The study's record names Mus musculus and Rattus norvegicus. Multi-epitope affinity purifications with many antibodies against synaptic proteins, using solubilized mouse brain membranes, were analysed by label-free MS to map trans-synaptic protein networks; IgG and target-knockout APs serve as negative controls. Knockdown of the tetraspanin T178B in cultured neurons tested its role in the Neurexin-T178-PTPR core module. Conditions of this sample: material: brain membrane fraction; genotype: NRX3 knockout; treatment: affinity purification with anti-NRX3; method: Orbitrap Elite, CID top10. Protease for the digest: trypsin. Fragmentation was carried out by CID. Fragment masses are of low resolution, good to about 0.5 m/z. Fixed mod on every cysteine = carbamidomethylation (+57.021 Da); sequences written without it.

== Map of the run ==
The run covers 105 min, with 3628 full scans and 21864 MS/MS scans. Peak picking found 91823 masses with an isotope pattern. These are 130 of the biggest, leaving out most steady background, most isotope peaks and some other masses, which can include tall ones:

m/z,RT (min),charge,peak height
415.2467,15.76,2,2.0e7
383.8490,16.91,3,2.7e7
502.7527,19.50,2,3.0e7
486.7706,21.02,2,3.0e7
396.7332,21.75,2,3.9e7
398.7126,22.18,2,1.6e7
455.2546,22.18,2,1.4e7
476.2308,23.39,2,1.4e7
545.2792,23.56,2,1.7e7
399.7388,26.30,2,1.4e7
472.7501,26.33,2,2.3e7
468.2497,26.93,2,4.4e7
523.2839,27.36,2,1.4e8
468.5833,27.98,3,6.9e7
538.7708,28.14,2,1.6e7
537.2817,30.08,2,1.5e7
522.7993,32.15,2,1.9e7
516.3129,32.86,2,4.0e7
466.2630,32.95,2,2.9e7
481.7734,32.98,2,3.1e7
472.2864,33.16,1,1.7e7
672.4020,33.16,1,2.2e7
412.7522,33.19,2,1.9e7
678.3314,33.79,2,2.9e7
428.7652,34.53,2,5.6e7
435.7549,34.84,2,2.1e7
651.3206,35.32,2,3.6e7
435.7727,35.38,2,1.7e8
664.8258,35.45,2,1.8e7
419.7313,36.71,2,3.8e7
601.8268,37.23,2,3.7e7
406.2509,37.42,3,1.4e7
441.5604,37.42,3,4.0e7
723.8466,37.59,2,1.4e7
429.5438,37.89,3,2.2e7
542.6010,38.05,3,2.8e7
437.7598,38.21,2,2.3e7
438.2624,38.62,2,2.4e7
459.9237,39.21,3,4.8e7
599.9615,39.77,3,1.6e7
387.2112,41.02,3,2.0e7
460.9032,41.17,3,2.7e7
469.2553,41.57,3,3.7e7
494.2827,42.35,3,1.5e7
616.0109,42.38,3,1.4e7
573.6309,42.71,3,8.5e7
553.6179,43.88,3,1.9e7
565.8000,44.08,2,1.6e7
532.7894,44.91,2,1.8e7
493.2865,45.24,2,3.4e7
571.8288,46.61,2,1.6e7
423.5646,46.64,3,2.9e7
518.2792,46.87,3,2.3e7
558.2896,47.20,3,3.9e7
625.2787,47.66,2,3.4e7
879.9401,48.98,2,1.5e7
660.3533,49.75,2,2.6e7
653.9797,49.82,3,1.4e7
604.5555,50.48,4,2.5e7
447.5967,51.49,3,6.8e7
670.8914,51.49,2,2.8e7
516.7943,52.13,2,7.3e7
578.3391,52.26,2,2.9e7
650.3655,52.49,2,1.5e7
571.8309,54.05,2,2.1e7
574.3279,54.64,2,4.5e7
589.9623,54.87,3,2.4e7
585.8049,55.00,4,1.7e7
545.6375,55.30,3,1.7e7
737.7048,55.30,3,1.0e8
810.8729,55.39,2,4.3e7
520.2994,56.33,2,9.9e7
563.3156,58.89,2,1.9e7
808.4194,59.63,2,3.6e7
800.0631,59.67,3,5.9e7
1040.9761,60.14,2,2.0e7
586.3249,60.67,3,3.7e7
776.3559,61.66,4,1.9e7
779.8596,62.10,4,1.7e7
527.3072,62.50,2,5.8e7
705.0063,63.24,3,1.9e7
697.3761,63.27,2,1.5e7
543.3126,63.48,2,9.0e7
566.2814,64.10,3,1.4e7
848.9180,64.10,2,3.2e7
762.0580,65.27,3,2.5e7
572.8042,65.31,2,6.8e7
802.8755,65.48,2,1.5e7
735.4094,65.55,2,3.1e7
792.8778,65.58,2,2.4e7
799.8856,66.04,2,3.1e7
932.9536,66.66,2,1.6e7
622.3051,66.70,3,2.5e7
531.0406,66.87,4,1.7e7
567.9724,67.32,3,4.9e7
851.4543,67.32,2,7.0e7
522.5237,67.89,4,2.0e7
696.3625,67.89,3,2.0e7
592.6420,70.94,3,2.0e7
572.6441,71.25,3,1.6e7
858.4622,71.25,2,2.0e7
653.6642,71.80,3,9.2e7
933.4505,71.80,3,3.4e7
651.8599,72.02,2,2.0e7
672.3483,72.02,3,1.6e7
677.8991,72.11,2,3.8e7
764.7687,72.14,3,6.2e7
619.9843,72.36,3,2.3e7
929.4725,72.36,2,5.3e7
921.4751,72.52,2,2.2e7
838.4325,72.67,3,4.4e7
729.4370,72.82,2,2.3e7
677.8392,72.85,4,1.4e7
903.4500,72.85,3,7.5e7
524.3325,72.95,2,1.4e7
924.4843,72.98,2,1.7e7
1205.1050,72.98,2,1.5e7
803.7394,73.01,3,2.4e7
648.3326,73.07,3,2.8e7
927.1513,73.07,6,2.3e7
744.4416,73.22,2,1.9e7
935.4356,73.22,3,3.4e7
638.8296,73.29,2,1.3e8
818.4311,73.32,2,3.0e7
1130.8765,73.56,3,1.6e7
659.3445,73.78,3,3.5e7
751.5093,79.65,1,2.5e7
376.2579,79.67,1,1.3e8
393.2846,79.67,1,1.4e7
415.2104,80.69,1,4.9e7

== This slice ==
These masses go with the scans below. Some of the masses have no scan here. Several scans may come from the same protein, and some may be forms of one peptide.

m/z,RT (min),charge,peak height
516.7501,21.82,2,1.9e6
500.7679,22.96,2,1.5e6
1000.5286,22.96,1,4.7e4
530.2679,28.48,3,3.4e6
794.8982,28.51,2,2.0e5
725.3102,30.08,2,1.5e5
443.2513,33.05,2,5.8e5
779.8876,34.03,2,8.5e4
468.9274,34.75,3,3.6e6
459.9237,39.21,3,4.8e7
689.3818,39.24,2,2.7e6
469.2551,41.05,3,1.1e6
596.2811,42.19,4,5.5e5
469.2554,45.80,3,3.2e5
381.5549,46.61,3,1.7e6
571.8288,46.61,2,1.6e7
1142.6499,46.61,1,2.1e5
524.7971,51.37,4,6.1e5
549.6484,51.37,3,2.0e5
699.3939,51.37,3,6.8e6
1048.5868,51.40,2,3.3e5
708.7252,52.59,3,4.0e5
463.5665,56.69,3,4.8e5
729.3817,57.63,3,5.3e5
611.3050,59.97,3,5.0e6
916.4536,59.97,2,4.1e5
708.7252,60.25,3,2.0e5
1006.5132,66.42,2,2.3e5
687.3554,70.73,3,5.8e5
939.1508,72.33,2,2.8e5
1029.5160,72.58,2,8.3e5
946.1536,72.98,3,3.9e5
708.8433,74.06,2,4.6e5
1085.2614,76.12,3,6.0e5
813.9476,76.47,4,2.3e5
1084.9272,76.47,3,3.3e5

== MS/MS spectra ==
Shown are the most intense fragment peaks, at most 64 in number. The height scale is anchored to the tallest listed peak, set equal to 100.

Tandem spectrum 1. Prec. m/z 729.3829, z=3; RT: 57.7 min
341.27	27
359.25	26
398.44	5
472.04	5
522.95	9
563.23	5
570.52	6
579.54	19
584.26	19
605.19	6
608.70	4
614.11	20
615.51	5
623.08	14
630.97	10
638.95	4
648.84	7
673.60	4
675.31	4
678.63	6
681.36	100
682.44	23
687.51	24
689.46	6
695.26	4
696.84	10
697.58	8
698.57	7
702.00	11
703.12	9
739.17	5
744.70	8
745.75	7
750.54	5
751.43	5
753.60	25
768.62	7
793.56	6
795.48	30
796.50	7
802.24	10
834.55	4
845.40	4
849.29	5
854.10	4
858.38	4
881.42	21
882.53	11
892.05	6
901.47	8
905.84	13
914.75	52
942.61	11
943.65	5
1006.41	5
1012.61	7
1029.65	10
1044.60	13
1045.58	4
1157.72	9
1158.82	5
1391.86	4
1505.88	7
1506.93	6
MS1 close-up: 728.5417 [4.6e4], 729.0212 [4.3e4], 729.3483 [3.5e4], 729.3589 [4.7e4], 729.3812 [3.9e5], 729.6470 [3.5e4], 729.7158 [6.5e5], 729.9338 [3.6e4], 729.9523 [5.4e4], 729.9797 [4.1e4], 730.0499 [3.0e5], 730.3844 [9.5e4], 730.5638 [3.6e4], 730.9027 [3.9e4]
Peptide matches:
1. RSLPAGDALYLSFNPPQPSR, 99%
From: Rho guanine nucleotide exchange factor 2 (Arhgef2, Q60875, Mus musculus)
Annotation: y3-H2O or y6(2+) at 341.27, y3 at 359.25, y7(2+) at 398.44, y8(2+) at 472.04, b10(2+) at 522.95, b11-H2O(2+) at 570.52, b11(2+) at 579.54, y5 at 584.26, b12-H2O(2+) at 614.11, b12(2+) at 623.08, y6 at 681.36, y6+i at 682.44, b13-H2O(2+) at 687.51, b13(2+) at 696.84, b7 at 697.58, b8-H2O at 750.54, b8-NH3 at 751.43, b14(2+) at 753.60, b8 at 768.62, y7 at 795.48, y7+i at 796.50, b15(2+) at 802.24, b9 at 881.42, b9+i at 882.53, b17(2+) at 914.75, y8 at 942.61, y8+i at 943.65, y9-NH3 at 1012.61, y9 at 1029.65, b10 at 1044.60, b10+i at 1045.58, b11 at 1157.72, b11+i at 1158.82, b13 at 1391.86, b14 at 1505.88, b14+i at 1506.93

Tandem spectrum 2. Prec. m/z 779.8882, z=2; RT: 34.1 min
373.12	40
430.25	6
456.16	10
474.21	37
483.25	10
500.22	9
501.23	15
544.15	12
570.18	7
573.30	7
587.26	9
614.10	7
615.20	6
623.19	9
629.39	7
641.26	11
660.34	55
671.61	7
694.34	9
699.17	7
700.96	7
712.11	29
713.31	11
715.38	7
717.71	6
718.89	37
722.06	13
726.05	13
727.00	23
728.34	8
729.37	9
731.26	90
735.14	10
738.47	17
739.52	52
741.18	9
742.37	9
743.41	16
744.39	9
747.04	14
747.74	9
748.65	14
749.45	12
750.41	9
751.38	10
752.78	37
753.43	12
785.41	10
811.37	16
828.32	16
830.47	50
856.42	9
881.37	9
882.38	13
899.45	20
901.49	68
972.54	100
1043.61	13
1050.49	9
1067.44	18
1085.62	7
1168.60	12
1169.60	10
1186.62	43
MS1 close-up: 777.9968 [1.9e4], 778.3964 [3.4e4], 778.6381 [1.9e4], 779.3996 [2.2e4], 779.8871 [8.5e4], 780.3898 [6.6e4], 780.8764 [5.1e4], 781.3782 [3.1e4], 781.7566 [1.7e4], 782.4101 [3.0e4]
Peptide matches:
1. DGEAGR[Deamidated]AAVASVTPEK, 90%
From: Rho guanine nucleotide exchange factor 2 (Arhgef2, Q60875, Mus musculus)
Annotation: b4 or y3 at 373.12, b5 at 430.25, y4 at 474.21, b6-NH3 at 570.18, y5 at 573.30, b6 at 587.26, y13(2+) at 629.39, b7-NH3 at 641.26, y6 at 660.34, b8 at 729.37, y7 at 731.26, b9-NH3 at 811.37, b9 at 828.32, y8 at 830.47, b10-H2O at 881.37, b10-NH3 at 882.38, b10 at 899.45, y9 at 901.49, y10 at 972.54, b12-H2O at 1067.44, b12 at 1085.62, b13-H2O or y12-H2O at 1168.60, y12 at 1186.62

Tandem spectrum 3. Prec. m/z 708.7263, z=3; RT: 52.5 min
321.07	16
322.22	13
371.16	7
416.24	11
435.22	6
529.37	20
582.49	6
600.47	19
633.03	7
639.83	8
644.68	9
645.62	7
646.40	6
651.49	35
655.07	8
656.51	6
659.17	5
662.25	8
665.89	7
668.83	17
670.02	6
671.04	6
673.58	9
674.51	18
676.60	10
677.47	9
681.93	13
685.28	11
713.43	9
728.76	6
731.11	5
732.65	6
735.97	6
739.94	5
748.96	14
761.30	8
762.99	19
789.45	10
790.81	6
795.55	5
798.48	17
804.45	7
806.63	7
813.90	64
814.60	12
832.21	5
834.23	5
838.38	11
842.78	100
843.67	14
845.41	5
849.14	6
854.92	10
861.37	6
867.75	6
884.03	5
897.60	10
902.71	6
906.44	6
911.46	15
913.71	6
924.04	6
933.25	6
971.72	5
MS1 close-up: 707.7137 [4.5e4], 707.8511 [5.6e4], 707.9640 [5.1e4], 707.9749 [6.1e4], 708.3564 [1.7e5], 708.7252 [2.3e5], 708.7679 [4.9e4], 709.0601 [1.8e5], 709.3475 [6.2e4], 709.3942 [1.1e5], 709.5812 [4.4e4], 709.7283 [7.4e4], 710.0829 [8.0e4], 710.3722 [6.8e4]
Peptide matches:
1. AAVASVTPEKQAT[Formyl]ELALLQR, 30%
2. AAVASVT[Formyl]PEKQATELALLQR, 25%
3. AAVAS[Formyl]VTPEKQATELALLQR, 20%
4. AAVASVTPEK[Formyl]QATELALLQR, 10%
The doubt is over which residue is modified.
From: Rho guanine nucleotide exchange factor 2 (Arhgef2, Q60875, Mus musculus), if the peptide is right
Annotation, assuming the first: y3 at 416.24, y4 at 529.37, y5 or b7 at 600.47, y19(3+) at 685.28, y6 at 713.43, y13(2+) or b15(2+) at 762.99, b16-H2O(2+) at 789.45, b16(2+) or a9 at 798.48, y14(2+) at 813.90, y7 at 842.78, y7+i at 843.67, b17(2+) at 854.92, b18(2+) at 911.46, y8 at 971.72

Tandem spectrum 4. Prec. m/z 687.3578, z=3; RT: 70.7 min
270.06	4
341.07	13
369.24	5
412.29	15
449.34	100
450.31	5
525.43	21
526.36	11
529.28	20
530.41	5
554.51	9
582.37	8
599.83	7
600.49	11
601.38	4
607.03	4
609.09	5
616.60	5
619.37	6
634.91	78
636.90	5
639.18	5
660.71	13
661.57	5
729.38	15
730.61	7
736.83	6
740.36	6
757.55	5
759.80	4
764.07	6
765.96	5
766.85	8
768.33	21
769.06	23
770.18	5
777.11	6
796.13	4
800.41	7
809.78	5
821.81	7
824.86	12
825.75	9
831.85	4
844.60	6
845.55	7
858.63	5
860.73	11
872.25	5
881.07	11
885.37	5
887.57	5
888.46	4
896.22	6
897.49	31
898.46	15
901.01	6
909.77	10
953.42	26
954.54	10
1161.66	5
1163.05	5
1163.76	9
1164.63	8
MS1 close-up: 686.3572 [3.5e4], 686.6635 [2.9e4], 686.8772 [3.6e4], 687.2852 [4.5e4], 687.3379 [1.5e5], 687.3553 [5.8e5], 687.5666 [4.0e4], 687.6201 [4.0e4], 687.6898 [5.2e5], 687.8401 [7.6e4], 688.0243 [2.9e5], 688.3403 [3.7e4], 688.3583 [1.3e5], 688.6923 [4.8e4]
Peptide matches:
1. [Formyl]-QLAALGQNEPLPAEAPWAR, 90%
From: Rho guanine nucleotide exchange factor 2 (Arhgef2, Q60875, Mus musculus)
Annotation: b2 at 270.06, b3 at 341.07, b4 at 412.29, y8(2+) at 449.34, b5 at 525.43, y4 at 529.28, y4+i at 530.41, y10(2+) at 554.51, b6 or b11(2+) at 582.37, y5 at 600.49, y5+i at 601.38, y6 at 729.38, b15(2+) at 766.85, y14(2+) at 768.33, y7 at 800.41, y15(2+) at 824.86, y16(2+) at 860.73, y17(2+) at 896.22, y8 at 897.49, y8+i at 898.46, b9 at 953.42, b9+i at 954.54, b11 at 1163.76, b11+i at 1164.63

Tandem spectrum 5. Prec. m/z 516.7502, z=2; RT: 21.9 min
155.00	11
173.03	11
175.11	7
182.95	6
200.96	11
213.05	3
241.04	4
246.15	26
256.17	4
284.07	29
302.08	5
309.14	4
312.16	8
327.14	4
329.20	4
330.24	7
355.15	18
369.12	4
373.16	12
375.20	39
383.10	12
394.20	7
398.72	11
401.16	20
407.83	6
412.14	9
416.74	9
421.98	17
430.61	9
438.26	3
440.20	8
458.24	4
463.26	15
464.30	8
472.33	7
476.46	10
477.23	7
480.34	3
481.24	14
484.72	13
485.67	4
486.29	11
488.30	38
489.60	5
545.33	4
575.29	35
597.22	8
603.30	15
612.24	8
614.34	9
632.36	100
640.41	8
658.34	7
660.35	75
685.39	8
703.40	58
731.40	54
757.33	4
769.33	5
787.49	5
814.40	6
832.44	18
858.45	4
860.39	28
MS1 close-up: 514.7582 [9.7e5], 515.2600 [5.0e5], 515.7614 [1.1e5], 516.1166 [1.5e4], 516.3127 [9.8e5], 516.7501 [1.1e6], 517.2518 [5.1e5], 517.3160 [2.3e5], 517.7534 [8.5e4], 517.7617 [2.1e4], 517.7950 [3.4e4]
Peptide matches:
1. AT[Formyl]EAGSLEAR, 80%
2. [Formyl]-ATEAGSLEAR, 10%
The doubt is over which residue is modified.
From: Rho guanine nucleotide exchange factor 2 (Arhgef2, Q60875, Mus musculus)
Annotation, assuming the first: a2 at 173.03, y1 at 175.11, b2 at 200.96, y2 at 246.15, a3 at 302.08, b3-H2O at 312.16, b3 at 330.24, a4 at 373.16, y3 at 375.20, b4-H2O at 383.10, b4 at 401.16, y8(2+) at 416.74, b5-H2O at 440.20, b5 at 458.24, y9(2+) at 481.24, y4 at 488.30, b6 at 545.33, y5 at 575.29, y6-H2O at 614.34, y6 at 632.36, b7 at 658.34, y7-H2O at 685.39, y7 at 703.40, b8-H2O at 769.33, b8 at 787.49, y8-H2O at 814.40, y8 at 832.44, b9 at 858.45

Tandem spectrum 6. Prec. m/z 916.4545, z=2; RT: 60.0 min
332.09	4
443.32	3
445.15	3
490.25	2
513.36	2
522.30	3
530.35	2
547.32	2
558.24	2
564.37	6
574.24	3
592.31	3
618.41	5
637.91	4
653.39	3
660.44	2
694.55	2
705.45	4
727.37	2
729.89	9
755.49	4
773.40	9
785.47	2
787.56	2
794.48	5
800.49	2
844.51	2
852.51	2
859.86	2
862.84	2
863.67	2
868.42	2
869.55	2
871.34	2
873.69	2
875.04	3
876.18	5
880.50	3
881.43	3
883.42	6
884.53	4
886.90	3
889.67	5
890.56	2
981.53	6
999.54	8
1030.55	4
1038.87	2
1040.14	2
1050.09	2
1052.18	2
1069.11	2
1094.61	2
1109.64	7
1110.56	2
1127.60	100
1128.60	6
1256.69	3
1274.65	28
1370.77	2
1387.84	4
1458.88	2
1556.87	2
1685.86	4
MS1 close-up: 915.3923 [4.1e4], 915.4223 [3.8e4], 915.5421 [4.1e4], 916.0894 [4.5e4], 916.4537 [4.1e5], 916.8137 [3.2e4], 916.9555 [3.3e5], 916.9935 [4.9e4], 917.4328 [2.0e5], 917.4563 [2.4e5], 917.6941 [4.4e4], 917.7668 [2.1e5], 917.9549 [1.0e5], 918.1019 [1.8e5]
Peptide matches:
1. LMEALFPEGPERWEK, 99%
From: Rho guanine nucleotide exchange factor 2 (Arhgef2, Q60875, Mus musculus)
Annotation: a5 at 530.35, b5 at 558.24, y9(2+) at 564.37, y4 at 618.41, y10(2+) at 637.91, y11(2+) at 694.55, b6 at 705.45, y12(2+) at 729.89, y13(2+) at 794.48, y6 at 844.51, y7-H2O at 883.42, y8 at 1030.55, y9-H2O at 1109.64, y9 at 1127.60, y9+i at 1128.60, y10-H2O at 1256.69, y10 at 1274.65, y11 at 1387.84, b13 at 1556.87, b14 at 1685.86

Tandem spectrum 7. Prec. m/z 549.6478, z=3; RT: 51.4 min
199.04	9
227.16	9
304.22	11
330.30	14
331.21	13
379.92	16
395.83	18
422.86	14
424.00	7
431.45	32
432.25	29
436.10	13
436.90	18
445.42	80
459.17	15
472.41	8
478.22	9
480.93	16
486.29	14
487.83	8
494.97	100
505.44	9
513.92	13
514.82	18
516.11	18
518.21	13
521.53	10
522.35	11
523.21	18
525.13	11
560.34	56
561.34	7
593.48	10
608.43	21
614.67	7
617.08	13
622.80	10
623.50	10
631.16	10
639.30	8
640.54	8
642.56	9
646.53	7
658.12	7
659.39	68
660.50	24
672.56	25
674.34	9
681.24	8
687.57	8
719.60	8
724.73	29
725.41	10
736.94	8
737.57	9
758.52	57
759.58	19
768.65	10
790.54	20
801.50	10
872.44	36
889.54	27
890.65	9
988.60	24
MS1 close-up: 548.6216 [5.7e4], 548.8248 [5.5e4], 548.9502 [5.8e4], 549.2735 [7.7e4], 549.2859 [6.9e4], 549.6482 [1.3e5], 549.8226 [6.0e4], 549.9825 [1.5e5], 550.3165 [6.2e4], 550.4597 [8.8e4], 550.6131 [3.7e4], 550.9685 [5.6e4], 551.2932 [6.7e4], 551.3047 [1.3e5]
Peptide matches:
1. GLLHGLQAVVVQQER, 99%
From: Rho guanine nucleotide exchange factor 2 (Arhgef2, Q60875, Mus musculus)
Annotation: y2 at 304.22, y6(2+) at 379.92, b8(2+) at 395.83, y3 at 432.25, b9(2+) at 445.42, b5 at 478.22, b10(2+) at 494.97, y4 at 560.34, y4+i at 561.34, b12(2+) at 608.43, y5 at 659.39, y5+i at 660.50, b13(2+) at 672.56, b14(2+) at 736.94, y6 at 758.52, y6+i at 759.58, b8 at 790.54, b9 at 889.54, b9+i at 890.65, b10 at 988.60

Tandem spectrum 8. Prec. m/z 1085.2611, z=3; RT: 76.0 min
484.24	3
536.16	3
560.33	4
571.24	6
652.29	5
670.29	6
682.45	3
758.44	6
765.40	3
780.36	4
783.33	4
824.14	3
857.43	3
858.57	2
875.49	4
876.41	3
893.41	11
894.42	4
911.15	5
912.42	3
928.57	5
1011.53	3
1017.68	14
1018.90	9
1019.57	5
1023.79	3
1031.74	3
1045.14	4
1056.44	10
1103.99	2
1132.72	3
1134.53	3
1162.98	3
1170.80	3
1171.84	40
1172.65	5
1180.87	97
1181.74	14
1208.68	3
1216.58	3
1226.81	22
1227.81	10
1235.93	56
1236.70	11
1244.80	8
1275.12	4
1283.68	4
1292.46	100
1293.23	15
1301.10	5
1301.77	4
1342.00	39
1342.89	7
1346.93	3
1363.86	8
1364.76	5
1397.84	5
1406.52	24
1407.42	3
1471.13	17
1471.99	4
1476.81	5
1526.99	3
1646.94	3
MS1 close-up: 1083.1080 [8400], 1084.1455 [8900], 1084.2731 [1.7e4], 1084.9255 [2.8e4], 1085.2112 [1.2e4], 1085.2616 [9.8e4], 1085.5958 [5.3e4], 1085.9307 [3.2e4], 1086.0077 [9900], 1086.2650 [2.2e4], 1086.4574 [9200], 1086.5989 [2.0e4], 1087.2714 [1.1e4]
Peptide matches:
1. SPQEEVLQPLIN[Ammonia-loss]LYGLLHGLQAVVVQQER, 25%
2. SPQEEVLQ[Ammonia-loss]PLINLYGLLHGLQAVVVQQER, 15%
The doubt is over which residue is modified.
From: Rho guanine nucleotide exchange factor 2 (Arhgef2, Q60875, Mus musculus), if the peptide is right
Annotation, assuming the first: y4 at 560.33, b5 at 571.24, b6-H2O at 652.29, b6 at 670.29, y12(2+) at 682.45, y6 at 758.44, b7-H2O at 765.40, b7 at 783.33, y7 at 857.43, b8-H2O at 893.41, y8 at 928.57, y28(3+) or y9 at 1056.44, y21(2+) at 1171.84, y11-H2O at 1208.68, b11-H2O at 1216.58, y11 at 1226.81, y11+i at 1227.81, y22(2+) at 1235.93, y23(2+) at 1292.46, y24(2+) at 1342.00, y12 at 1363.86, y12+i at 1364.76, y25-H2O(2+) at 1397.84, y25(2+) at 1406.52, y26(2+) at 1471.13, y13 at 1476.81, y15 at 1646.94

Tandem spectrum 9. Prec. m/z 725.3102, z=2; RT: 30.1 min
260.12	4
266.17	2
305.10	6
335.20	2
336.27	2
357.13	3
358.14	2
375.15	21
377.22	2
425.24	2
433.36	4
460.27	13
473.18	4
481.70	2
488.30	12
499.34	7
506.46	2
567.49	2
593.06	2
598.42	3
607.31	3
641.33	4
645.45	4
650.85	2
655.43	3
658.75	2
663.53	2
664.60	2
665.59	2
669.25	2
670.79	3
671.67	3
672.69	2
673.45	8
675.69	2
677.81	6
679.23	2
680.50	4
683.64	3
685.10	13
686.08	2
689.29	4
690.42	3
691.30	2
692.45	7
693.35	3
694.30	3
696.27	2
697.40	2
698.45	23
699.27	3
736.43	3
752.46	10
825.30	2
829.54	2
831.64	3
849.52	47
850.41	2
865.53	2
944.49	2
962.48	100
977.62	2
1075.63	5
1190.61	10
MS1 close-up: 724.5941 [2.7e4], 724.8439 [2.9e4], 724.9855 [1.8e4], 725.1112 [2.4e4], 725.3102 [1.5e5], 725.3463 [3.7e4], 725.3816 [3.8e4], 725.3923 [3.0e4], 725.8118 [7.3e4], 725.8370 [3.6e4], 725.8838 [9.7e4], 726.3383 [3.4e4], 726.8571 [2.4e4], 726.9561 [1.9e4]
Peptide matches:
1. MQDIPEETESRD, 99%
From: Rho guanine nucleotide exchange factor 2 (Arhgef2, Q60875, Mus musculus)
Annotation: b2 at 260.12, b3-H2O at 357.13, b3 at 375.15, y3 at 377.22, y7(2+) at 433.36, a4 at 460.27, b4 at 488.30, y5 at 607.31, y6 at 736.43, y7 at 865.53, y8 at 962.48, y9 at 1075.63, y10 at 1190.61

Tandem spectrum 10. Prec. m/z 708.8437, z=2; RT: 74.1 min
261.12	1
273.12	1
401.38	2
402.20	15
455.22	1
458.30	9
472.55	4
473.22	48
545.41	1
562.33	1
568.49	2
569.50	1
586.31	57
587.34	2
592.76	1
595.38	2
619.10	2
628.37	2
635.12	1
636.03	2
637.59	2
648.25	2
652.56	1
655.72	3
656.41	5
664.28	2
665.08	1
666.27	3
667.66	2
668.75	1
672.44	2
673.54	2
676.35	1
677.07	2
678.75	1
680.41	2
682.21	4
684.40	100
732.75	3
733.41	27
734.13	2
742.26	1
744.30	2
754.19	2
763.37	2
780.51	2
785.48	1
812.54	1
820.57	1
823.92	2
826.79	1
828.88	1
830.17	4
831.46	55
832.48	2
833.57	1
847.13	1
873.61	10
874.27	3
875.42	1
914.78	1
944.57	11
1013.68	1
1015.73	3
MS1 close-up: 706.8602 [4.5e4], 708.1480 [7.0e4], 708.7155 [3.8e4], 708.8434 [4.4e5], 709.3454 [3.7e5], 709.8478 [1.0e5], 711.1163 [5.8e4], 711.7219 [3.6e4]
Peptide matches:
1. [Formyl]-LMEALFPEGPER, 90%
From: Rho guanine nucleotide exchange factor 2 (Arhgef2, Q60875, Mus musculus)
Annotation: b3 at 402.20, y4 at 458.30, b4 at 473.22, b5 at 586.31, y5 at 587.34, y6 at 684.40, b6 at 733.41, y7 at 831.46, y7+i at 832.48, y8 at 944.57

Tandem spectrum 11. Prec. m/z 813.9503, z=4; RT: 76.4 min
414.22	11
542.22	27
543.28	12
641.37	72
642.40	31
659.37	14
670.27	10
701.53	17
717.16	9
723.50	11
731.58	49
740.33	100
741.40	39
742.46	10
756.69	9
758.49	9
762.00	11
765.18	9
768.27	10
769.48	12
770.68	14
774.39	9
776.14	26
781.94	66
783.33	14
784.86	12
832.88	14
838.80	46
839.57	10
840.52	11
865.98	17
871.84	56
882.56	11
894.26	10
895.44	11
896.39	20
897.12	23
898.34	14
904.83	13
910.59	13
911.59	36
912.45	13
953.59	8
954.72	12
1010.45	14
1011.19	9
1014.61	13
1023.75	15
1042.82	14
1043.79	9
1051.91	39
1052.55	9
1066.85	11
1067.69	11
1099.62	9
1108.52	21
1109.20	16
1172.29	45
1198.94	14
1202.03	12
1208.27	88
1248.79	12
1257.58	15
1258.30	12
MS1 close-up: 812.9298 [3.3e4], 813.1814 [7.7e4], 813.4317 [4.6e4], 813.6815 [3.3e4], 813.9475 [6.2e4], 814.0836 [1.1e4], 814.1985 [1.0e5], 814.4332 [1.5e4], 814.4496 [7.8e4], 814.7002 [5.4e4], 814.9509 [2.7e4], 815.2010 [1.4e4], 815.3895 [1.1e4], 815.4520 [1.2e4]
Peptide matches:
1. SPQEEVLQPLINLYGLLHGLQAVVVQQE[Dehydrated]R, 85%
From: Rho guanine nucleotide exchange factor 2 (Arhgef2, Q60875, Mus musculus)
Annotation: y3 at 414.22, y4 at 542.22, y4+i at 543.28, y5 at 641.37, y5+i at 642.40, b6 at 670.27, b13(2+) at 731.58, y6 at 740.33, y6+i at 741.40, b7 at 783.33, y16(2+) at 896.39, y8 at 910.59, b8 at 911.59, b8+i at 912.45, b17(2+) at 954.72, b19(2+) at 1051.91, y19(2+) at 1066.85, b21(2+) at 1172.29

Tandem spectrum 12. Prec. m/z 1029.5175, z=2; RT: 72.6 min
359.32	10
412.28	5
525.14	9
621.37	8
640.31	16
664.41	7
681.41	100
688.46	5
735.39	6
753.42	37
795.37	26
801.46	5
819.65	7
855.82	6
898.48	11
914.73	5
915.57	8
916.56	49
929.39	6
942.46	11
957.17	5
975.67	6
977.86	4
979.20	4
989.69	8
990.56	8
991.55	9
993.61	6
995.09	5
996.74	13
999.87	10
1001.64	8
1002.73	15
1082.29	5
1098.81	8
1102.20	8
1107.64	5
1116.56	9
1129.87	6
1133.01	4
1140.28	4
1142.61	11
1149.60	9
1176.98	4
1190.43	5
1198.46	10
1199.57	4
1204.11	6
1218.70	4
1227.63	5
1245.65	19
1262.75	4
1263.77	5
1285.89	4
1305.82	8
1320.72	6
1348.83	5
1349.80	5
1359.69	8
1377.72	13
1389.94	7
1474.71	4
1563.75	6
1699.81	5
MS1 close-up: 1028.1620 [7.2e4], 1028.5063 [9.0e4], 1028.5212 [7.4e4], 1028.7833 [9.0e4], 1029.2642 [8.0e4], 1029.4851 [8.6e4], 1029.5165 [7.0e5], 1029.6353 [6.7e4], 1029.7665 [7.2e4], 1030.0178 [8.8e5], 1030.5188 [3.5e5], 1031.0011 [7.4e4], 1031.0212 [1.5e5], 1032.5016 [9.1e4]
Against scan 1, this peptide measures about 128.11 Da lighter. Shared peaks include scan 1's y3, y6, y7 and y8. Shifted by that mass: scan 1's b8 to 640.31 (b7 here), b9 to 753.42 (b8 here), b10 to 916.56 (b9 here), b13 to 1263.77 (b12 here), b14 to 1377.72 (b13 here).
Peptide matches:
1. [Formyl]-SLPAGDALYLSFNPPQPSR, 85%
From: Rho guanine nucleotide exchange factor 2 (Arhgef2, Q60875, Mus musculus)
Annotation: y3 at 359.32, b7 at 640.31, y6-NH3 at 664.41, y6 at 681.41, b8-H2O at 735.39, b8 at 753.42, y7 at 795.37, b9-H2O at 898.48, y17(2+) at 915.57, b9 at 916.56, y8 at 942.46, a10 at 1001.64, b11 at 1116.56, y10 at 1142.61, b12-H2O at 1245.65, b12 at 1263.77, y11 at 1305.82, a13 at 1349.80, b13-H2O at 1359.69, b13 at 1377.72, b14 at 1474.71, b16 at 1699.81

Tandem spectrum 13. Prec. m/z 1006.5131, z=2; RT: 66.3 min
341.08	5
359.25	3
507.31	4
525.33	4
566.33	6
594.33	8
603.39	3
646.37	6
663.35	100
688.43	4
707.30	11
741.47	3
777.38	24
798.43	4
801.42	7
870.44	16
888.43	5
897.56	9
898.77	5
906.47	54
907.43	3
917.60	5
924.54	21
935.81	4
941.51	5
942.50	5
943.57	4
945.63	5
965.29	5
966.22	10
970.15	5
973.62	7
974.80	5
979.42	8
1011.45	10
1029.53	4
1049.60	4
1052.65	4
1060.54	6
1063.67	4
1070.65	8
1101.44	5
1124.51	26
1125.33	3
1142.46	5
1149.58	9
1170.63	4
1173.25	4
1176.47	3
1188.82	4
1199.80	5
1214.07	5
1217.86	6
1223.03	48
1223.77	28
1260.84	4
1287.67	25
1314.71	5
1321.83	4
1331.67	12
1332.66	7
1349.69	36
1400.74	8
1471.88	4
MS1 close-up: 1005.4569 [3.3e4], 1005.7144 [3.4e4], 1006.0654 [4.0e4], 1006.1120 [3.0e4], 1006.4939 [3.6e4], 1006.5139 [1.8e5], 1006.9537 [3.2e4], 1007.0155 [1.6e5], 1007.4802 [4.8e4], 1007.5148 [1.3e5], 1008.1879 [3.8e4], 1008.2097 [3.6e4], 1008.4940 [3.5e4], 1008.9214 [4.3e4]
Peptide matches: none found

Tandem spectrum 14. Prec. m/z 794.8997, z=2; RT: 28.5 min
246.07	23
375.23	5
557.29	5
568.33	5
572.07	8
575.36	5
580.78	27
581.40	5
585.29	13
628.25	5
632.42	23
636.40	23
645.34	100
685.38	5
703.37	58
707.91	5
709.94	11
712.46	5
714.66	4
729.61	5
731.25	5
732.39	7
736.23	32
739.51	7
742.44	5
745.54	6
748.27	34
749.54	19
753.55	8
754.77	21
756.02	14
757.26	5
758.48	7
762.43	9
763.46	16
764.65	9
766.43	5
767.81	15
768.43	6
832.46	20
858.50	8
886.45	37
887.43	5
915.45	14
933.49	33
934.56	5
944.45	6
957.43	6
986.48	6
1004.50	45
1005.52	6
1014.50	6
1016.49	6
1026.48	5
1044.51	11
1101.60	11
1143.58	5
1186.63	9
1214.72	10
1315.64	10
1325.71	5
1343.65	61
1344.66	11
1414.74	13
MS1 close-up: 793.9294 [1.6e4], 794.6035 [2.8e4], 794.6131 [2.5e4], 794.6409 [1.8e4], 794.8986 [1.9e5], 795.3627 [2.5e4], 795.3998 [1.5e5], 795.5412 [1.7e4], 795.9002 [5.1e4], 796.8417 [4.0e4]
Peptide matches:
1. LGEERATEAGSLEAR, 99%
From: Rho guanine nucleotide exchange factor 2 (Arhgef2, Q60875, Mus musculus)
Annotation: y2 at 246.07, y3 at 375.23, b5-NH3 at 568.33, y5 at 575.36, y11(2+) at 580.78, b5 at 585.29, y6 at 632.42, y12-H2O(2+) at 636.40, y12(2+) at 645.34, y7-H2O at 685.38, y7 at 703.37, b14(2+) at 707.91, y13(2+) at 709.94, b7-H2O at 739.51, y8 at 832.46, a8 at 858.50, b8 at 886.45, b8+i at 887.43, y9-H2O at 915.45, y9 at 933.49, y9+i at 934.56, b9 at 957.43, y10 at 1004.50, y10+i at 1005.52, b10 at 1014.50, b11 at 1101.60, y11-NH3 at 1143.58, a12 at 1186.63, b12 at 1214.72, a13 at 1315.64, b13-H2O at 1325.71, b13 at 1343.65, b13+i at 1344.66, b14 at 1414.74

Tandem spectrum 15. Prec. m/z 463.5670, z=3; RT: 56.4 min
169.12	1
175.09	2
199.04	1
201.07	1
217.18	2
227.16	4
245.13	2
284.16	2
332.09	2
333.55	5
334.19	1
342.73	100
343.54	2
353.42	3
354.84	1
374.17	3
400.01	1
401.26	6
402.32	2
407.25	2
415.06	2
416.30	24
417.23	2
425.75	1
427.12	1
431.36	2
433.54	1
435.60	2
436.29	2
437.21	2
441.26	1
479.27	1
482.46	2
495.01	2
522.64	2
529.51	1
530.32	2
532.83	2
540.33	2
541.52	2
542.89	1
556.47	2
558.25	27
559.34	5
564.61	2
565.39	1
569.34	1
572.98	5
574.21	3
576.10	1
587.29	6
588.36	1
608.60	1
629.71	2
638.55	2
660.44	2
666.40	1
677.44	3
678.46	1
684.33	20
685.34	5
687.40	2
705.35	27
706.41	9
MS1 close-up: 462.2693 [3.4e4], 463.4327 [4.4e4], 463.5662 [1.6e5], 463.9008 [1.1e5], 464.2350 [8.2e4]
Compared with scan 10, this peptide measures about 27.99 Da lighter. Shared peaks include that scan's y5 and y6. Moved by the same mass: that scan's b3 to 374.17, b5 to 558.25, b6 to 705.35.
Peptide matches:
1. LMEALFPEGPER, 99%
From: Rho guanine nucleotide exchange factor 2 (Arhgef2, Q60875, Mus musculus)
Annotation: y1 at 175.09, a2 at 217.18, b2-H2O at 227.16, y6(2+) at 342.73, b3 at 374.17, y3 at 401.26, y3+i at 402.32, y7(2+) at 416.30, a5 at 530.32, b5 at 558.25, b5+i at 559.34, y10(2+) at 572.98, y5 at 587.29, y5+i at 588.36, y11(2+) at 638.55, y6 at 684.33, y6+i at 685.34, b6 at 705.35, b6+i at 706.41

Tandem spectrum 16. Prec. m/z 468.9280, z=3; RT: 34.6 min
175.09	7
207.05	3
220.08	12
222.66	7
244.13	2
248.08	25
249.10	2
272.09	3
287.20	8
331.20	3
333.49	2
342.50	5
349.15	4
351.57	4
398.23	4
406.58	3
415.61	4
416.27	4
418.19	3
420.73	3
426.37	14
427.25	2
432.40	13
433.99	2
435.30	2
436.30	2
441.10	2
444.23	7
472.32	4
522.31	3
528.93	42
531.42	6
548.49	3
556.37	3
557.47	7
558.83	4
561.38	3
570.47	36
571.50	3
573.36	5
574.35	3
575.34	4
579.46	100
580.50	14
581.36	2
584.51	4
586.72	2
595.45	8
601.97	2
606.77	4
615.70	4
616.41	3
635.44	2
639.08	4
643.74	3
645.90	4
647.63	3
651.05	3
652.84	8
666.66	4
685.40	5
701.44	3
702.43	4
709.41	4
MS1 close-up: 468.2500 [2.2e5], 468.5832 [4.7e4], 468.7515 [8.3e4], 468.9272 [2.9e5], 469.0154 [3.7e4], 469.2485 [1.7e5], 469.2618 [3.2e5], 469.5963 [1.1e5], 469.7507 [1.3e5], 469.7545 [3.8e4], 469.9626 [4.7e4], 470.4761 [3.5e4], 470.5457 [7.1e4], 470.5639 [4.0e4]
Peptide matches: unknown

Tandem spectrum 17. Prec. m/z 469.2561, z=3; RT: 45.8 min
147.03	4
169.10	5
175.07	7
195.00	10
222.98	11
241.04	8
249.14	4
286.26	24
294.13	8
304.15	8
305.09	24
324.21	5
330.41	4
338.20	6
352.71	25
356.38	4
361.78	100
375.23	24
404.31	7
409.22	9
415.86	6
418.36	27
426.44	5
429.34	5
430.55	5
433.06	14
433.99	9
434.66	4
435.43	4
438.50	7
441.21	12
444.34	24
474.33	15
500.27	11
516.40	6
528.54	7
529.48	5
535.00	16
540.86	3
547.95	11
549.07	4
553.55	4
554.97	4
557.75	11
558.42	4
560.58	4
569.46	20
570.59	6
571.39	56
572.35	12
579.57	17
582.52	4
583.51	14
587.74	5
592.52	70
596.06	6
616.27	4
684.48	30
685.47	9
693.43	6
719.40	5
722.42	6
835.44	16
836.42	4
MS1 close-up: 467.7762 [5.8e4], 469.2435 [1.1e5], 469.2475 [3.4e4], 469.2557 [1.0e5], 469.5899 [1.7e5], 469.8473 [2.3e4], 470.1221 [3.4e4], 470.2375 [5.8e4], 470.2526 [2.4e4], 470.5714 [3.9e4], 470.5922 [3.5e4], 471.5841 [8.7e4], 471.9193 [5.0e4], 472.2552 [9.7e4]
Peptide matches:
1. [Formyl]-GHDRLDLPVTVR, 80%
From: Rho guanine nucleotide exchange factor 2 (Arhgef2, Q60875, Mus musculus), if the peptide is right
Annotation: y1 at 175.07, b2 at 222.98, y5(2+) at 286.26, b5(2+) at 304.15, b3 at 338.20, b6-H2O(2+) at 352.71, b6(2+) at 361.78, y3 at 375.23, b7-H2O(2+) at 409.22, b7(2+) at 418.36, y11(3+) at 441.21, y4 at 474.33, b9(2+) at 516.40, y9(2+) at 535.00, y5 at 571.39, y5+i at 572.35, y10-H2O(2+) at 583.51, y10(2+) at 592.52, y6 at 684.48, y6+i at 685.47, b6 at 722.42, b7 at 835.44, b7+i at 836.42

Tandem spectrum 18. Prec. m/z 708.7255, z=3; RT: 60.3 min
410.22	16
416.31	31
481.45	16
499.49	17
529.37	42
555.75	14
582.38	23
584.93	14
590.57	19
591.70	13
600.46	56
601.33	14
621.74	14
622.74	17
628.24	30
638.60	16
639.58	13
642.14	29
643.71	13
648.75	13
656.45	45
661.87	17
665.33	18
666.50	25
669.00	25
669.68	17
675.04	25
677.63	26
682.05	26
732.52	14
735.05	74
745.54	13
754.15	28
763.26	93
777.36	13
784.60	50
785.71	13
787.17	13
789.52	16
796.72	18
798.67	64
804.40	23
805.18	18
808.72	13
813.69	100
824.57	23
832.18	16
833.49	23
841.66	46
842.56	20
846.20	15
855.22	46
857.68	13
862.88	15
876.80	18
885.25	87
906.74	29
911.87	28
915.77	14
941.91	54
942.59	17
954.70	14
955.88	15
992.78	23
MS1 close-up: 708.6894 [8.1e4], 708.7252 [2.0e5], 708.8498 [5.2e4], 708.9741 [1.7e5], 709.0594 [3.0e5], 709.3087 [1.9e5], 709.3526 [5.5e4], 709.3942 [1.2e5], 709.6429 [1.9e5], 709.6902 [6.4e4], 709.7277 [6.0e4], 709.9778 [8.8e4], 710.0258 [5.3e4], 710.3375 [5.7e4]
Peptide matches:
1. AAVASVT[Formyl]PEKQATELALLQR, 55%
2. AAVASVTPEKQAT[Formyl]ELALLQR, 25%
The doubt is over which residue is modified.
From: Rho guanine nucleotide exchange factor 2 (Arhgef2, Q60875, Mus musculus), if the peptide is right
Annotation, assuming the first: y3 at 416.31, y4 at 529.37, b11(2+) at 555.75, y5-H2O or b12-H2O(2+) at 582.38, y5 at 600.46, y5+i at 601.33, b7 at 628.24, b13(2+) at 642.14, b15(2+) at 763.26, b16(2+) at 798.67, y14(2+) at 813.69, y7-H2O at 824.57, b17(2+) at 855.22, y16(2+) at 906.74, b18(2+) at 911.87, y17(2+) at 941.91

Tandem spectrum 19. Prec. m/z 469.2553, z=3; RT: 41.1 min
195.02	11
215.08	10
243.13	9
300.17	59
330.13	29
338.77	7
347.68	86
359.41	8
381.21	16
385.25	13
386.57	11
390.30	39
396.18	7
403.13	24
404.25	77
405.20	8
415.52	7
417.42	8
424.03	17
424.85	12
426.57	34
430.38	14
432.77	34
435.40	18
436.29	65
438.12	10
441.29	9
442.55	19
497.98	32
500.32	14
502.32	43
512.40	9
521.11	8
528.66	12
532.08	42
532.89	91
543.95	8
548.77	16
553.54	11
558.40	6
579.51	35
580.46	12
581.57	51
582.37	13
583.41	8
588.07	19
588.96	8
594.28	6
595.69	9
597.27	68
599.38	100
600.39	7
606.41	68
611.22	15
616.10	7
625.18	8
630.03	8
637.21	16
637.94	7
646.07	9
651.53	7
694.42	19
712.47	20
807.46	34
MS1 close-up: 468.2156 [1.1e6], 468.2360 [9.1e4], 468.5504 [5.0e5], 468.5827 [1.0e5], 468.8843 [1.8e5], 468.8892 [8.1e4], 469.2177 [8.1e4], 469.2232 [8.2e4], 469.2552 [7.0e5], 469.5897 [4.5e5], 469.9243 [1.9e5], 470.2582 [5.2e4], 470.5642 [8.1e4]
Peptide matches:
1. GHDRLDLPVT[Formyl]VR, 85%
From: Rho guanine nucleotide exchange factor 2 (Arhgef2, Q60875, Mus musculus)
Annotation: b2 at 195.02, y5(2+) at 300.17, b6-H2O(2+) at 338.77, b6(2+) at 347.68, y3-H2O at 385.25, y3 at 403.13, b7(2+) at 404.25, y4 at 502.32, y9(2+) at 548.77, y5 at 599.38, y5+i at 600.39, y10(2+) at 606.41, b6 or y6-H2O at 694.42, y6 at 712.47, b7 at 807.46

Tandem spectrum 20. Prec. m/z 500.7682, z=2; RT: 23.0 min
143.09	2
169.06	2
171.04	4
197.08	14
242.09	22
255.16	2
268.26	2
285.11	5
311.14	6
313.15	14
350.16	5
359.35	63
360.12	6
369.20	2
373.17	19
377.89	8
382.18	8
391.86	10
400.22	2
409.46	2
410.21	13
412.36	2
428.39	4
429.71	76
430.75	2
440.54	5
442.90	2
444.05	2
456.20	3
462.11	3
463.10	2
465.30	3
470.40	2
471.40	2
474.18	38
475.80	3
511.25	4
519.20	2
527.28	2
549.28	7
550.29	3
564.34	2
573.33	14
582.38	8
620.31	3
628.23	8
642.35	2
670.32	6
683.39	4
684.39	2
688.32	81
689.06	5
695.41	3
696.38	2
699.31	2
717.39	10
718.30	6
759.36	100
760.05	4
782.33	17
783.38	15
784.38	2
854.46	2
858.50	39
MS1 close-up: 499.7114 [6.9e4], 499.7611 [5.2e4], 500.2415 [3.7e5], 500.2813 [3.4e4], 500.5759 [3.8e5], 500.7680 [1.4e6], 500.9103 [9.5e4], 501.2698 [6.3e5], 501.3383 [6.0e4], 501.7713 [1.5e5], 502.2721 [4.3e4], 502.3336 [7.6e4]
Compared with scan 2, the neutral mass is about 558.24 Da lighter. Recurring here: that scan's y4 and y5. Moved by the same mass: scan 2's b12 to 527.28 (b6 here).
Peptide matches:
1. AAVAS[Formyl]VTPEK, 90%
From: Rho guanine nucleotide exchange factor 2 (Arhgef2, Q60875, Mus musculus)
Annotation: b2 at 143.09, b3 at 242.09, a4 at 285.11, b4 at 313.15, y3 at 373.17, b5-H2O at 410.21, y8(2+) at 429.71, y9(2+) at 465.30, y4 at 474.18, b6 at 527.28, y5 at 573.33, b7 at 628.23, y6-H2O at 670.32, y6 at 688.32, y7 at 759.36, b9 at 854.46, y8 at 858.50

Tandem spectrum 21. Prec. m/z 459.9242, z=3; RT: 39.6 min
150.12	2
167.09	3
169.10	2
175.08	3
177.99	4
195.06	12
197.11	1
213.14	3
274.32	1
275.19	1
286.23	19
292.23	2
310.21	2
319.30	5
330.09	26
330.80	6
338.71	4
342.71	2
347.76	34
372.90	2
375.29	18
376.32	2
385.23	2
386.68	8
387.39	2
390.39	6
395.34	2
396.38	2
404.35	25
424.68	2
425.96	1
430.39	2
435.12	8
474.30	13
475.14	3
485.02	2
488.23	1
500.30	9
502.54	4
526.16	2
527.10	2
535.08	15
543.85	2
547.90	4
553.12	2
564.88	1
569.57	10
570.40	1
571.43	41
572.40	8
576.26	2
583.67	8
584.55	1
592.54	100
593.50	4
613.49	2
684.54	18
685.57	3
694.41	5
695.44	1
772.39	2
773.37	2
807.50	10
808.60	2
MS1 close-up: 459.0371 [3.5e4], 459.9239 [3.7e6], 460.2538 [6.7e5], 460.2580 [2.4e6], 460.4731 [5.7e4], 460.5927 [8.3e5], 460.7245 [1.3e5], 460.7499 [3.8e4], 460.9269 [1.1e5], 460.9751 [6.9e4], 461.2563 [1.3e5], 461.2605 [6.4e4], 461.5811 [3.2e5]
Against scan 19, the neutral mass is about 27.99 Da lighter. Recurring here: scan 19's b2, b6(2+), b7 and b7(2+). Moved by the same mass, divided by the ion's charge: that scan's y3 to 375.29, y4 to 474.30, y5 to 571.43, y5(2+) to 286.23, y6 to 684.54.
Peptide matches:
1. GHDRLDLPVTVR, 99%
From: Rho guanine nucleotide exchange factor 2 (Arhgef2, Q60875, Mus musculus)
Annotation: a2 at 167.09, y1 at 175.08, b2 at 195.06, y5(2+) at 286.23, b6-H2O(2+) at 338.71, b6(2+) at 347.76, y3 at 375.29, y3+i at 376.32, b7(2+) at 404.35, y4 at 474.30, y4+i at 475.14, b9(2+) at 502.54, y9(2+) at 535.08, y5 at 571.43, y5+i at 572.40, y10(2+) at 592.54, y6 at 684.54, y6+i at 685.57, b6 at 694.41, b6+i at 695.44, b7 at 807.50, b7+i at 808.60

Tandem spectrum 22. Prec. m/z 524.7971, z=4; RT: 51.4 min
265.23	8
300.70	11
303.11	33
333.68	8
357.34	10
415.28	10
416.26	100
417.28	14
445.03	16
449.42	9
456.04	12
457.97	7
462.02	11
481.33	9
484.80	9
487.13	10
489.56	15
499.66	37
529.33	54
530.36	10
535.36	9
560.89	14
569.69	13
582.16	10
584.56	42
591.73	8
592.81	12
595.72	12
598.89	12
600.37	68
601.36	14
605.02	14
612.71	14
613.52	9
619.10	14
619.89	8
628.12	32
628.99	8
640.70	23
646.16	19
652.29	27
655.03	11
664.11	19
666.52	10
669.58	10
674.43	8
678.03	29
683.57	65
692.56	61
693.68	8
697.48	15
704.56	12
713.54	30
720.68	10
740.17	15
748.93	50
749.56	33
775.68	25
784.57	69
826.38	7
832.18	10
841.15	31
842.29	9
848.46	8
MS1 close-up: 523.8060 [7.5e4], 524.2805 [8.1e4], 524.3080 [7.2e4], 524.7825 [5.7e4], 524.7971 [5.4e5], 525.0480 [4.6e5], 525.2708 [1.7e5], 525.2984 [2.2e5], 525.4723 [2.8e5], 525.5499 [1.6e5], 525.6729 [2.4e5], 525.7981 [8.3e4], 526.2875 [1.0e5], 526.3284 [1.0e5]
Peptide matches:
1. AAVASVTPEKQATELALLQR, 99%
From: Rho guanine nucleotide exchange factor 2 (Arhgef2, Q60875, Mus musculus)
Annotation: y5(2+) or b7(2+) at 300.70, y2 at 303.11, y3 at 416.26, y3+i at 417.28, b6-H2O at 481.33, y13(3+) at 499.66, y4 at 529.33, y4+i at 530.36, y5 or b7 at 600.37, b13(2+) at 628.12, b14(2+) at 692.56, b8 at 697.48, y6 at 713.54, y13(2+) or b15(2+) at 748.93, b16(2+) at 784.57, b9 at 826.38, b17(2+) at 841.15

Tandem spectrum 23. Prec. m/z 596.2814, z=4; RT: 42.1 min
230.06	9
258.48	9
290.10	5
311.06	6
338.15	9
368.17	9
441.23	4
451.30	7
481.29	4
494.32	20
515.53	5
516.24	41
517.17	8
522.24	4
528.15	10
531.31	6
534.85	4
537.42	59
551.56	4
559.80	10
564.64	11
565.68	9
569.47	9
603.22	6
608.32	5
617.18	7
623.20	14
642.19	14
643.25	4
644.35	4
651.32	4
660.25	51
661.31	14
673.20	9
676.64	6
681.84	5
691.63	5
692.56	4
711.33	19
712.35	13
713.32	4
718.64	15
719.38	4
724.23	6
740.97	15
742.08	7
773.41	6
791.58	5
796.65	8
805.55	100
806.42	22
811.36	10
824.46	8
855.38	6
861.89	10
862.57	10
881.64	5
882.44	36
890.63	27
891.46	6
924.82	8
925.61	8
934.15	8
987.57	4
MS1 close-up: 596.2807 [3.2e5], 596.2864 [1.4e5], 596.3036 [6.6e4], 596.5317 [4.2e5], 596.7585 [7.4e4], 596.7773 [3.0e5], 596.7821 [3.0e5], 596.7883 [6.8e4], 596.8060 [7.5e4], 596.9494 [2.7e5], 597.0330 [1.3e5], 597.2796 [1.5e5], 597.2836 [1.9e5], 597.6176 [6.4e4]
Peptide matches:
1. [Formyl]-SLHRPFDDREAQELGSPEDR, 35%
2. S[Formyl]LHRPFDDREAQELGSPEDR, 25%
The doubt is over which residue is modified.
From: Rho guanine nucleotide exchange factor 2 (Arhgef2, Q60875, Mus musculus), if the peptide is right
Annotation, assuming the first: y2 at 290.10, a3 at 338.15, b7(2+) at 441.23, a4 or b12(3+) at 494.32, y4 at 516.24, y4+i at 517.17, b4 at 522.24, b13(3+) at 537.42, y10(2+) at 551.56, y5 at 603.22, b16(3+) at 623.20, y6-H2O at 642.19, y6 at 660.25, y6+i at 661.31, y17(3+) at 673.20, b12(2+) at 740.97, y7 at 773.41, b13(2+) at 805.55, b14(2+) at 861.89, y15(2+) at 882.44, b15(2+) at 890.63, b16(2+) at 934.15

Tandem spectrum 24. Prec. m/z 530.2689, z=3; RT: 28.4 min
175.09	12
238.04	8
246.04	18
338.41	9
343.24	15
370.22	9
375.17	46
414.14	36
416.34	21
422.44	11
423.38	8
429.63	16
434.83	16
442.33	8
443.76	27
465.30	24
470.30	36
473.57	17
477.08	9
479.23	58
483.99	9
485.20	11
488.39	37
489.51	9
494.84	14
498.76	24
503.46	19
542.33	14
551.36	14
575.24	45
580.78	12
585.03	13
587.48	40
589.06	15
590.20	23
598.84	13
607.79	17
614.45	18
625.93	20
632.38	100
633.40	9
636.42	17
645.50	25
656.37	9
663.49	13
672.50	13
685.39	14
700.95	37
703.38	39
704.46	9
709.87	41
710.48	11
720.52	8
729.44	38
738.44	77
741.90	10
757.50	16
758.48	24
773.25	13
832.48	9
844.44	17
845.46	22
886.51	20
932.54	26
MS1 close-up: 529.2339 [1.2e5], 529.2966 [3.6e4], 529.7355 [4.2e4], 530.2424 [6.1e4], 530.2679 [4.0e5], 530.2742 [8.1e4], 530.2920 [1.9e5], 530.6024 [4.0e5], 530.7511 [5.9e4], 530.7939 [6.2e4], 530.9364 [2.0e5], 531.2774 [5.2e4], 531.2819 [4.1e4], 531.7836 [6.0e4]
The same neutral mass as scan 14, in a different charge state and at about the same time. Recurring here: that scan's y3, y5, y6, y7, y8, y11(2+), y12(2+) and y13(2+).
Peptide matches:
1. LGEERATEAGSLEAR, 99%
From: Rho guanine nucleotide exchange factor 2 (Arhgef2, Q60875, Mus musculus)
Annotation: y1 at 175.09, y2 at 246.04, y3 at 375.17, b8(2+) at 443.76, b9-H2O(2+) or y4-H2O at 470.30, b9(2+) at 479.23, y4 at 488.39, y4+i at 489.51, b11(2+) at 551.36, y5 at 575.24, y11(2+) at 580.78, b12(2+) at 607.79, y6 at 632.38, y6+i at 633.40, y12(2+) at 645.50, b6 at 656.37, b13(2+) at 672.50, y7 at 703.38, y7+i at 704.46, y13(2+) at 709.87, y14(2+) at 738.44, b7 at 757.50, y8 at 832.48, b8 at 886.51

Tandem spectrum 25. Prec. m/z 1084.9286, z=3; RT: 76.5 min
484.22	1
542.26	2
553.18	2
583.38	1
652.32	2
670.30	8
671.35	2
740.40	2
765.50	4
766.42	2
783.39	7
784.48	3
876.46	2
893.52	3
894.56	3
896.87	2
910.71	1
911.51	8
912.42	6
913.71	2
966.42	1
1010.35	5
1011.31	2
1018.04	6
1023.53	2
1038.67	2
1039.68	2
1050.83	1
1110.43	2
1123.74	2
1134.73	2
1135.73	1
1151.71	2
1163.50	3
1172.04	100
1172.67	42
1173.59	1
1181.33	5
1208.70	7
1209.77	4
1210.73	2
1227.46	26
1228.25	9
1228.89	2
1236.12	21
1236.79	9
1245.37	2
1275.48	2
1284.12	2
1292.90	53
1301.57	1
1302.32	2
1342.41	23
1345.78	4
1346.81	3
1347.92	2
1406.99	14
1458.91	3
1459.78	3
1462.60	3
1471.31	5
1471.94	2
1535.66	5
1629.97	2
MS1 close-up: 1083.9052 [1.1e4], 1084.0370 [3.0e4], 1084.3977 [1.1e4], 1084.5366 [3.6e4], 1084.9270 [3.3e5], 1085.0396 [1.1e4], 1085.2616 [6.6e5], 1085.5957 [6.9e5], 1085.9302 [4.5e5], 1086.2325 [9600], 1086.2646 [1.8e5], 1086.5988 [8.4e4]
Same neutral mass as scan 11, at another charge and at about the same time. The peaks in common include scan 11's b6, b7, b8 and y6.
Peptide matches:
1. SPQEEVLQPLINLYGLLHGLQAVVVQQE[Dehydrated]R, 80%
From: Rho guanine nucleotide exchange factor 2 (Arhgef2, Q60875, Mus musculus), if the peptide is right
Annotation: b6 at 670.30, b6+i at 671.35, y6 at 740.40, b7-H2O at 765.50, b7 at 783.39, b7+i at 784.48, b8 at 911.51, y18(2+) at 1010.35, y9 at 1038.67, y9+i at 1039.68, y10-NH3 at 1134.73, y10-NH3+i at 1135.73, y21(2+) or b21(2+) at 1172.04, y11 at 1208.70, y11+i at 1209.77, y22-NH3(2+) at 1227.46, y22(2+) at 1236.12, y12 at 1345.78, y12+i at 1346.81, y13 at 1458.91, y13+i at 1459.78, y26(2+) at 1471.31

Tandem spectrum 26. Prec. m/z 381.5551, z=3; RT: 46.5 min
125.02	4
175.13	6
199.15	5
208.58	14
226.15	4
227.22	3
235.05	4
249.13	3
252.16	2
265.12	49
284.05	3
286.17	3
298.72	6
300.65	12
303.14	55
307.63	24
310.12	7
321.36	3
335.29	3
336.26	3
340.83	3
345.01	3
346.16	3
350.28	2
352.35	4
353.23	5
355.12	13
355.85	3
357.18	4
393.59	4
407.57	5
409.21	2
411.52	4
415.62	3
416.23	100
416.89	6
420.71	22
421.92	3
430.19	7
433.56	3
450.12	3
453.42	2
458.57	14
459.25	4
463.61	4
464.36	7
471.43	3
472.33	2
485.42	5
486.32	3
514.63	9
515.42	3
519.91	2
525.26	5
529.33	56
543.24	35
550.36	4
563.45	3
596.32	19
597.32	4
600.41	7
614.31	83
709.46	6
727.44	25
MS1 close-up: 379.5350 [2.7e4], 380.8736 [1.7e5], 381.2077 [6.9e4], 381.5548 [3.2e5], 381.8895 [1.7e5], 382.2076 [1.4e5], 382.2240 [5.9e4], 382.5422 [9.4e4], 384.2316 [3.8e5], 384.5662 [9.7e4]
Compared with scan 22, the neutral mass is about 953.52 Da lighter. Recurring here: that scan's y2, y3 and y4. Shifted by that mass, divided by the ion's charge: that scan's b16(2+) to 307.63 (b6(2+) here).
Peptide matches:
1. QATELALLQR, 99%
From: Rho guanine nucleotide exchange factor 2 (Arhgef2, Q60875, Mus musculus)
Annotation: y1 at 175.13, y3(2+) at 208.58, y4(2+) at 265.12, y2-NH3 at 286.17, y5(2+) at 300.65, y2 at 303.14, b6(2+) at 307.63, b7-H2O(2+) at 355.12, y3 at 416.23, b8(2+) at 420.71, b4 at 430.19, y4 at 529.33, b5 at 543.24, b6-H2O at 596.32, y5 at 600.41, b6 at 614.31, b7 at 727.44

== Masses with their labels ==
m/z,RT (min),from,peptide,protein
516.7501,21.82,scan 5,AT[Formyl]EAGSLEAR (site uncertain),Arhgef2
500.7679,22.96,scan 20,AAVAS[Formyl]VTPEK,Arhgef2
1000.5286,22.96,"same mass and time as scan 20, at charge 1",AAVAS[Formyl]VTPEK,Arhgef2
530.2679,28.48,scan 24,LGEERATEAGSLEAR,Arhgef2
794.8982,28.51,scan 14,LGEERATEAGSLEAR,Arhgef2
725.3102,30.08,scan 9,MQDIPEETESRD,Arhgef2
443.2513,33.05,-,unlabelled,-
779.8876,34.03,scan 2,DGEAGR[Deamidated]AAVASVTPEK,Arhgef2
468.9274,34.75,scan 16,unlabelled,-
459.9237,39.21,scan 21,GHDRLDLPVTVR,Arhgef2
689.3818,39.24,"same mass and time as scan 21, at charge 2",GHDRLDLPVTVR,Arhgef2
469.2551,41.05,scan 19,GHDRLDLPVT[Formyl]VR,Arhgef2
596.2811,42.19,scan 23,[Formyl]-SLHRPFDDREAQELGSPEDR (only a guess),"Arhgef2, if the peptide is right"
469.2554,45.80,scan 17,[Formyl]-GHDRLDLPVTVR (uncertain),"Arhgef2, if the peptide is right"
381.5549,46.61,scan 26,QATELALLQR,Arhgef2
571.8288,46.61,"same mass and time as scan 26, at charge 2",QATELALLQR,Arhgef2
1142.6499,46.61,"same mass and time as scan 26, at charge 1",QATELALLQR,Arhgef2
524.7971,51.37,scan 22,AAVASVTPEKQATELALLQR,Arhgef2
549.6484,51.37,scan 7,GLLHGLQAVVVQQER,Arhgef2
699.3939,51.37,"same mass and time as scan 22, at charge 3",AAVASVTPEKQATELALLQR,Arhgef2
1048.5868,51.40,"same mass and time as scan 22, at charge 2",AAVASVTPEKQATELALLQR,Arhgef2
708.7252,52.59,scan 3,AAVASVTPEKQAT[Formyl]ELALLQR (only a guess),"Arhgef2, if the peptide is right"
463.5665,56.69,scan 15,LMEALFPEGPER,Arhgef2
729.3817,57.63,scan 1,RSLPAGDALYLSFNPPQPSR,Arhgef2
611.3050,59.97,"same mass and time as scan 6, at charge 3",LMEALFPEGPERWEK,Arhgef2
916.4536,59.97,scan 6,LMEALFPEGPERWEK,Arhgef2
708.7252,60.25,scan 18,AAVASVT[Formyl]PEKQATELALLQR (uncertain),"Arhgef2, if the peptide is right"
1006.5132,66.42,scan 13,unlabelled,-
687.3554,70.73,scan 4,[Formyl]-QLAALGQNEPLPAEAPWAR,Arhgef2
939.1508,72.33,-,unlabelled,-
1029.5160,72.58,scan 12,[Formyl]-SLPAGDALYLSFNPPQPSR,Arhgef2
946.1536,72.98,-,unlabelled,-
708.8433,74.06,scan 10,[Formyl]-LMEALFPEGPER,Arhgef2
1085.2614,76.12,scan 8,SPQEEVLQPLIN[Ammonia-loss]LYGLLHGLQAVVVQQER (only a guess),"Arhgef2, if the peptide is right"
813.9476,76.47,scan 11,SPQEEVLQPLINLYGLLHGLQAVVVQQE[Dehydrated]R,Arhgef2
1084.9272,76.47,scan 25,SPQEEVLQPLINLYGLLHGLQAVVVQQE[Dehydrated]R (uncertain),"Arhgef2, if the peptide is right"

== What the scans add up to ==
- Scans 1, 2, 4, 5, 6, 7, 9, 10, 11, 12, 14, 15, 19, 20, 21, 22, 24 and 26: 15 peptides of Rho guanine nucleotide exchange factor 2 (Arhgef2, Q60875, Mus musculus). These scans cover residues 732-775, 783-808, 823-837, 858-876, 884-915 and 966-977 of its 985 residues. Scans 3, 8, 17, 18, 23 and 25 may belong here too.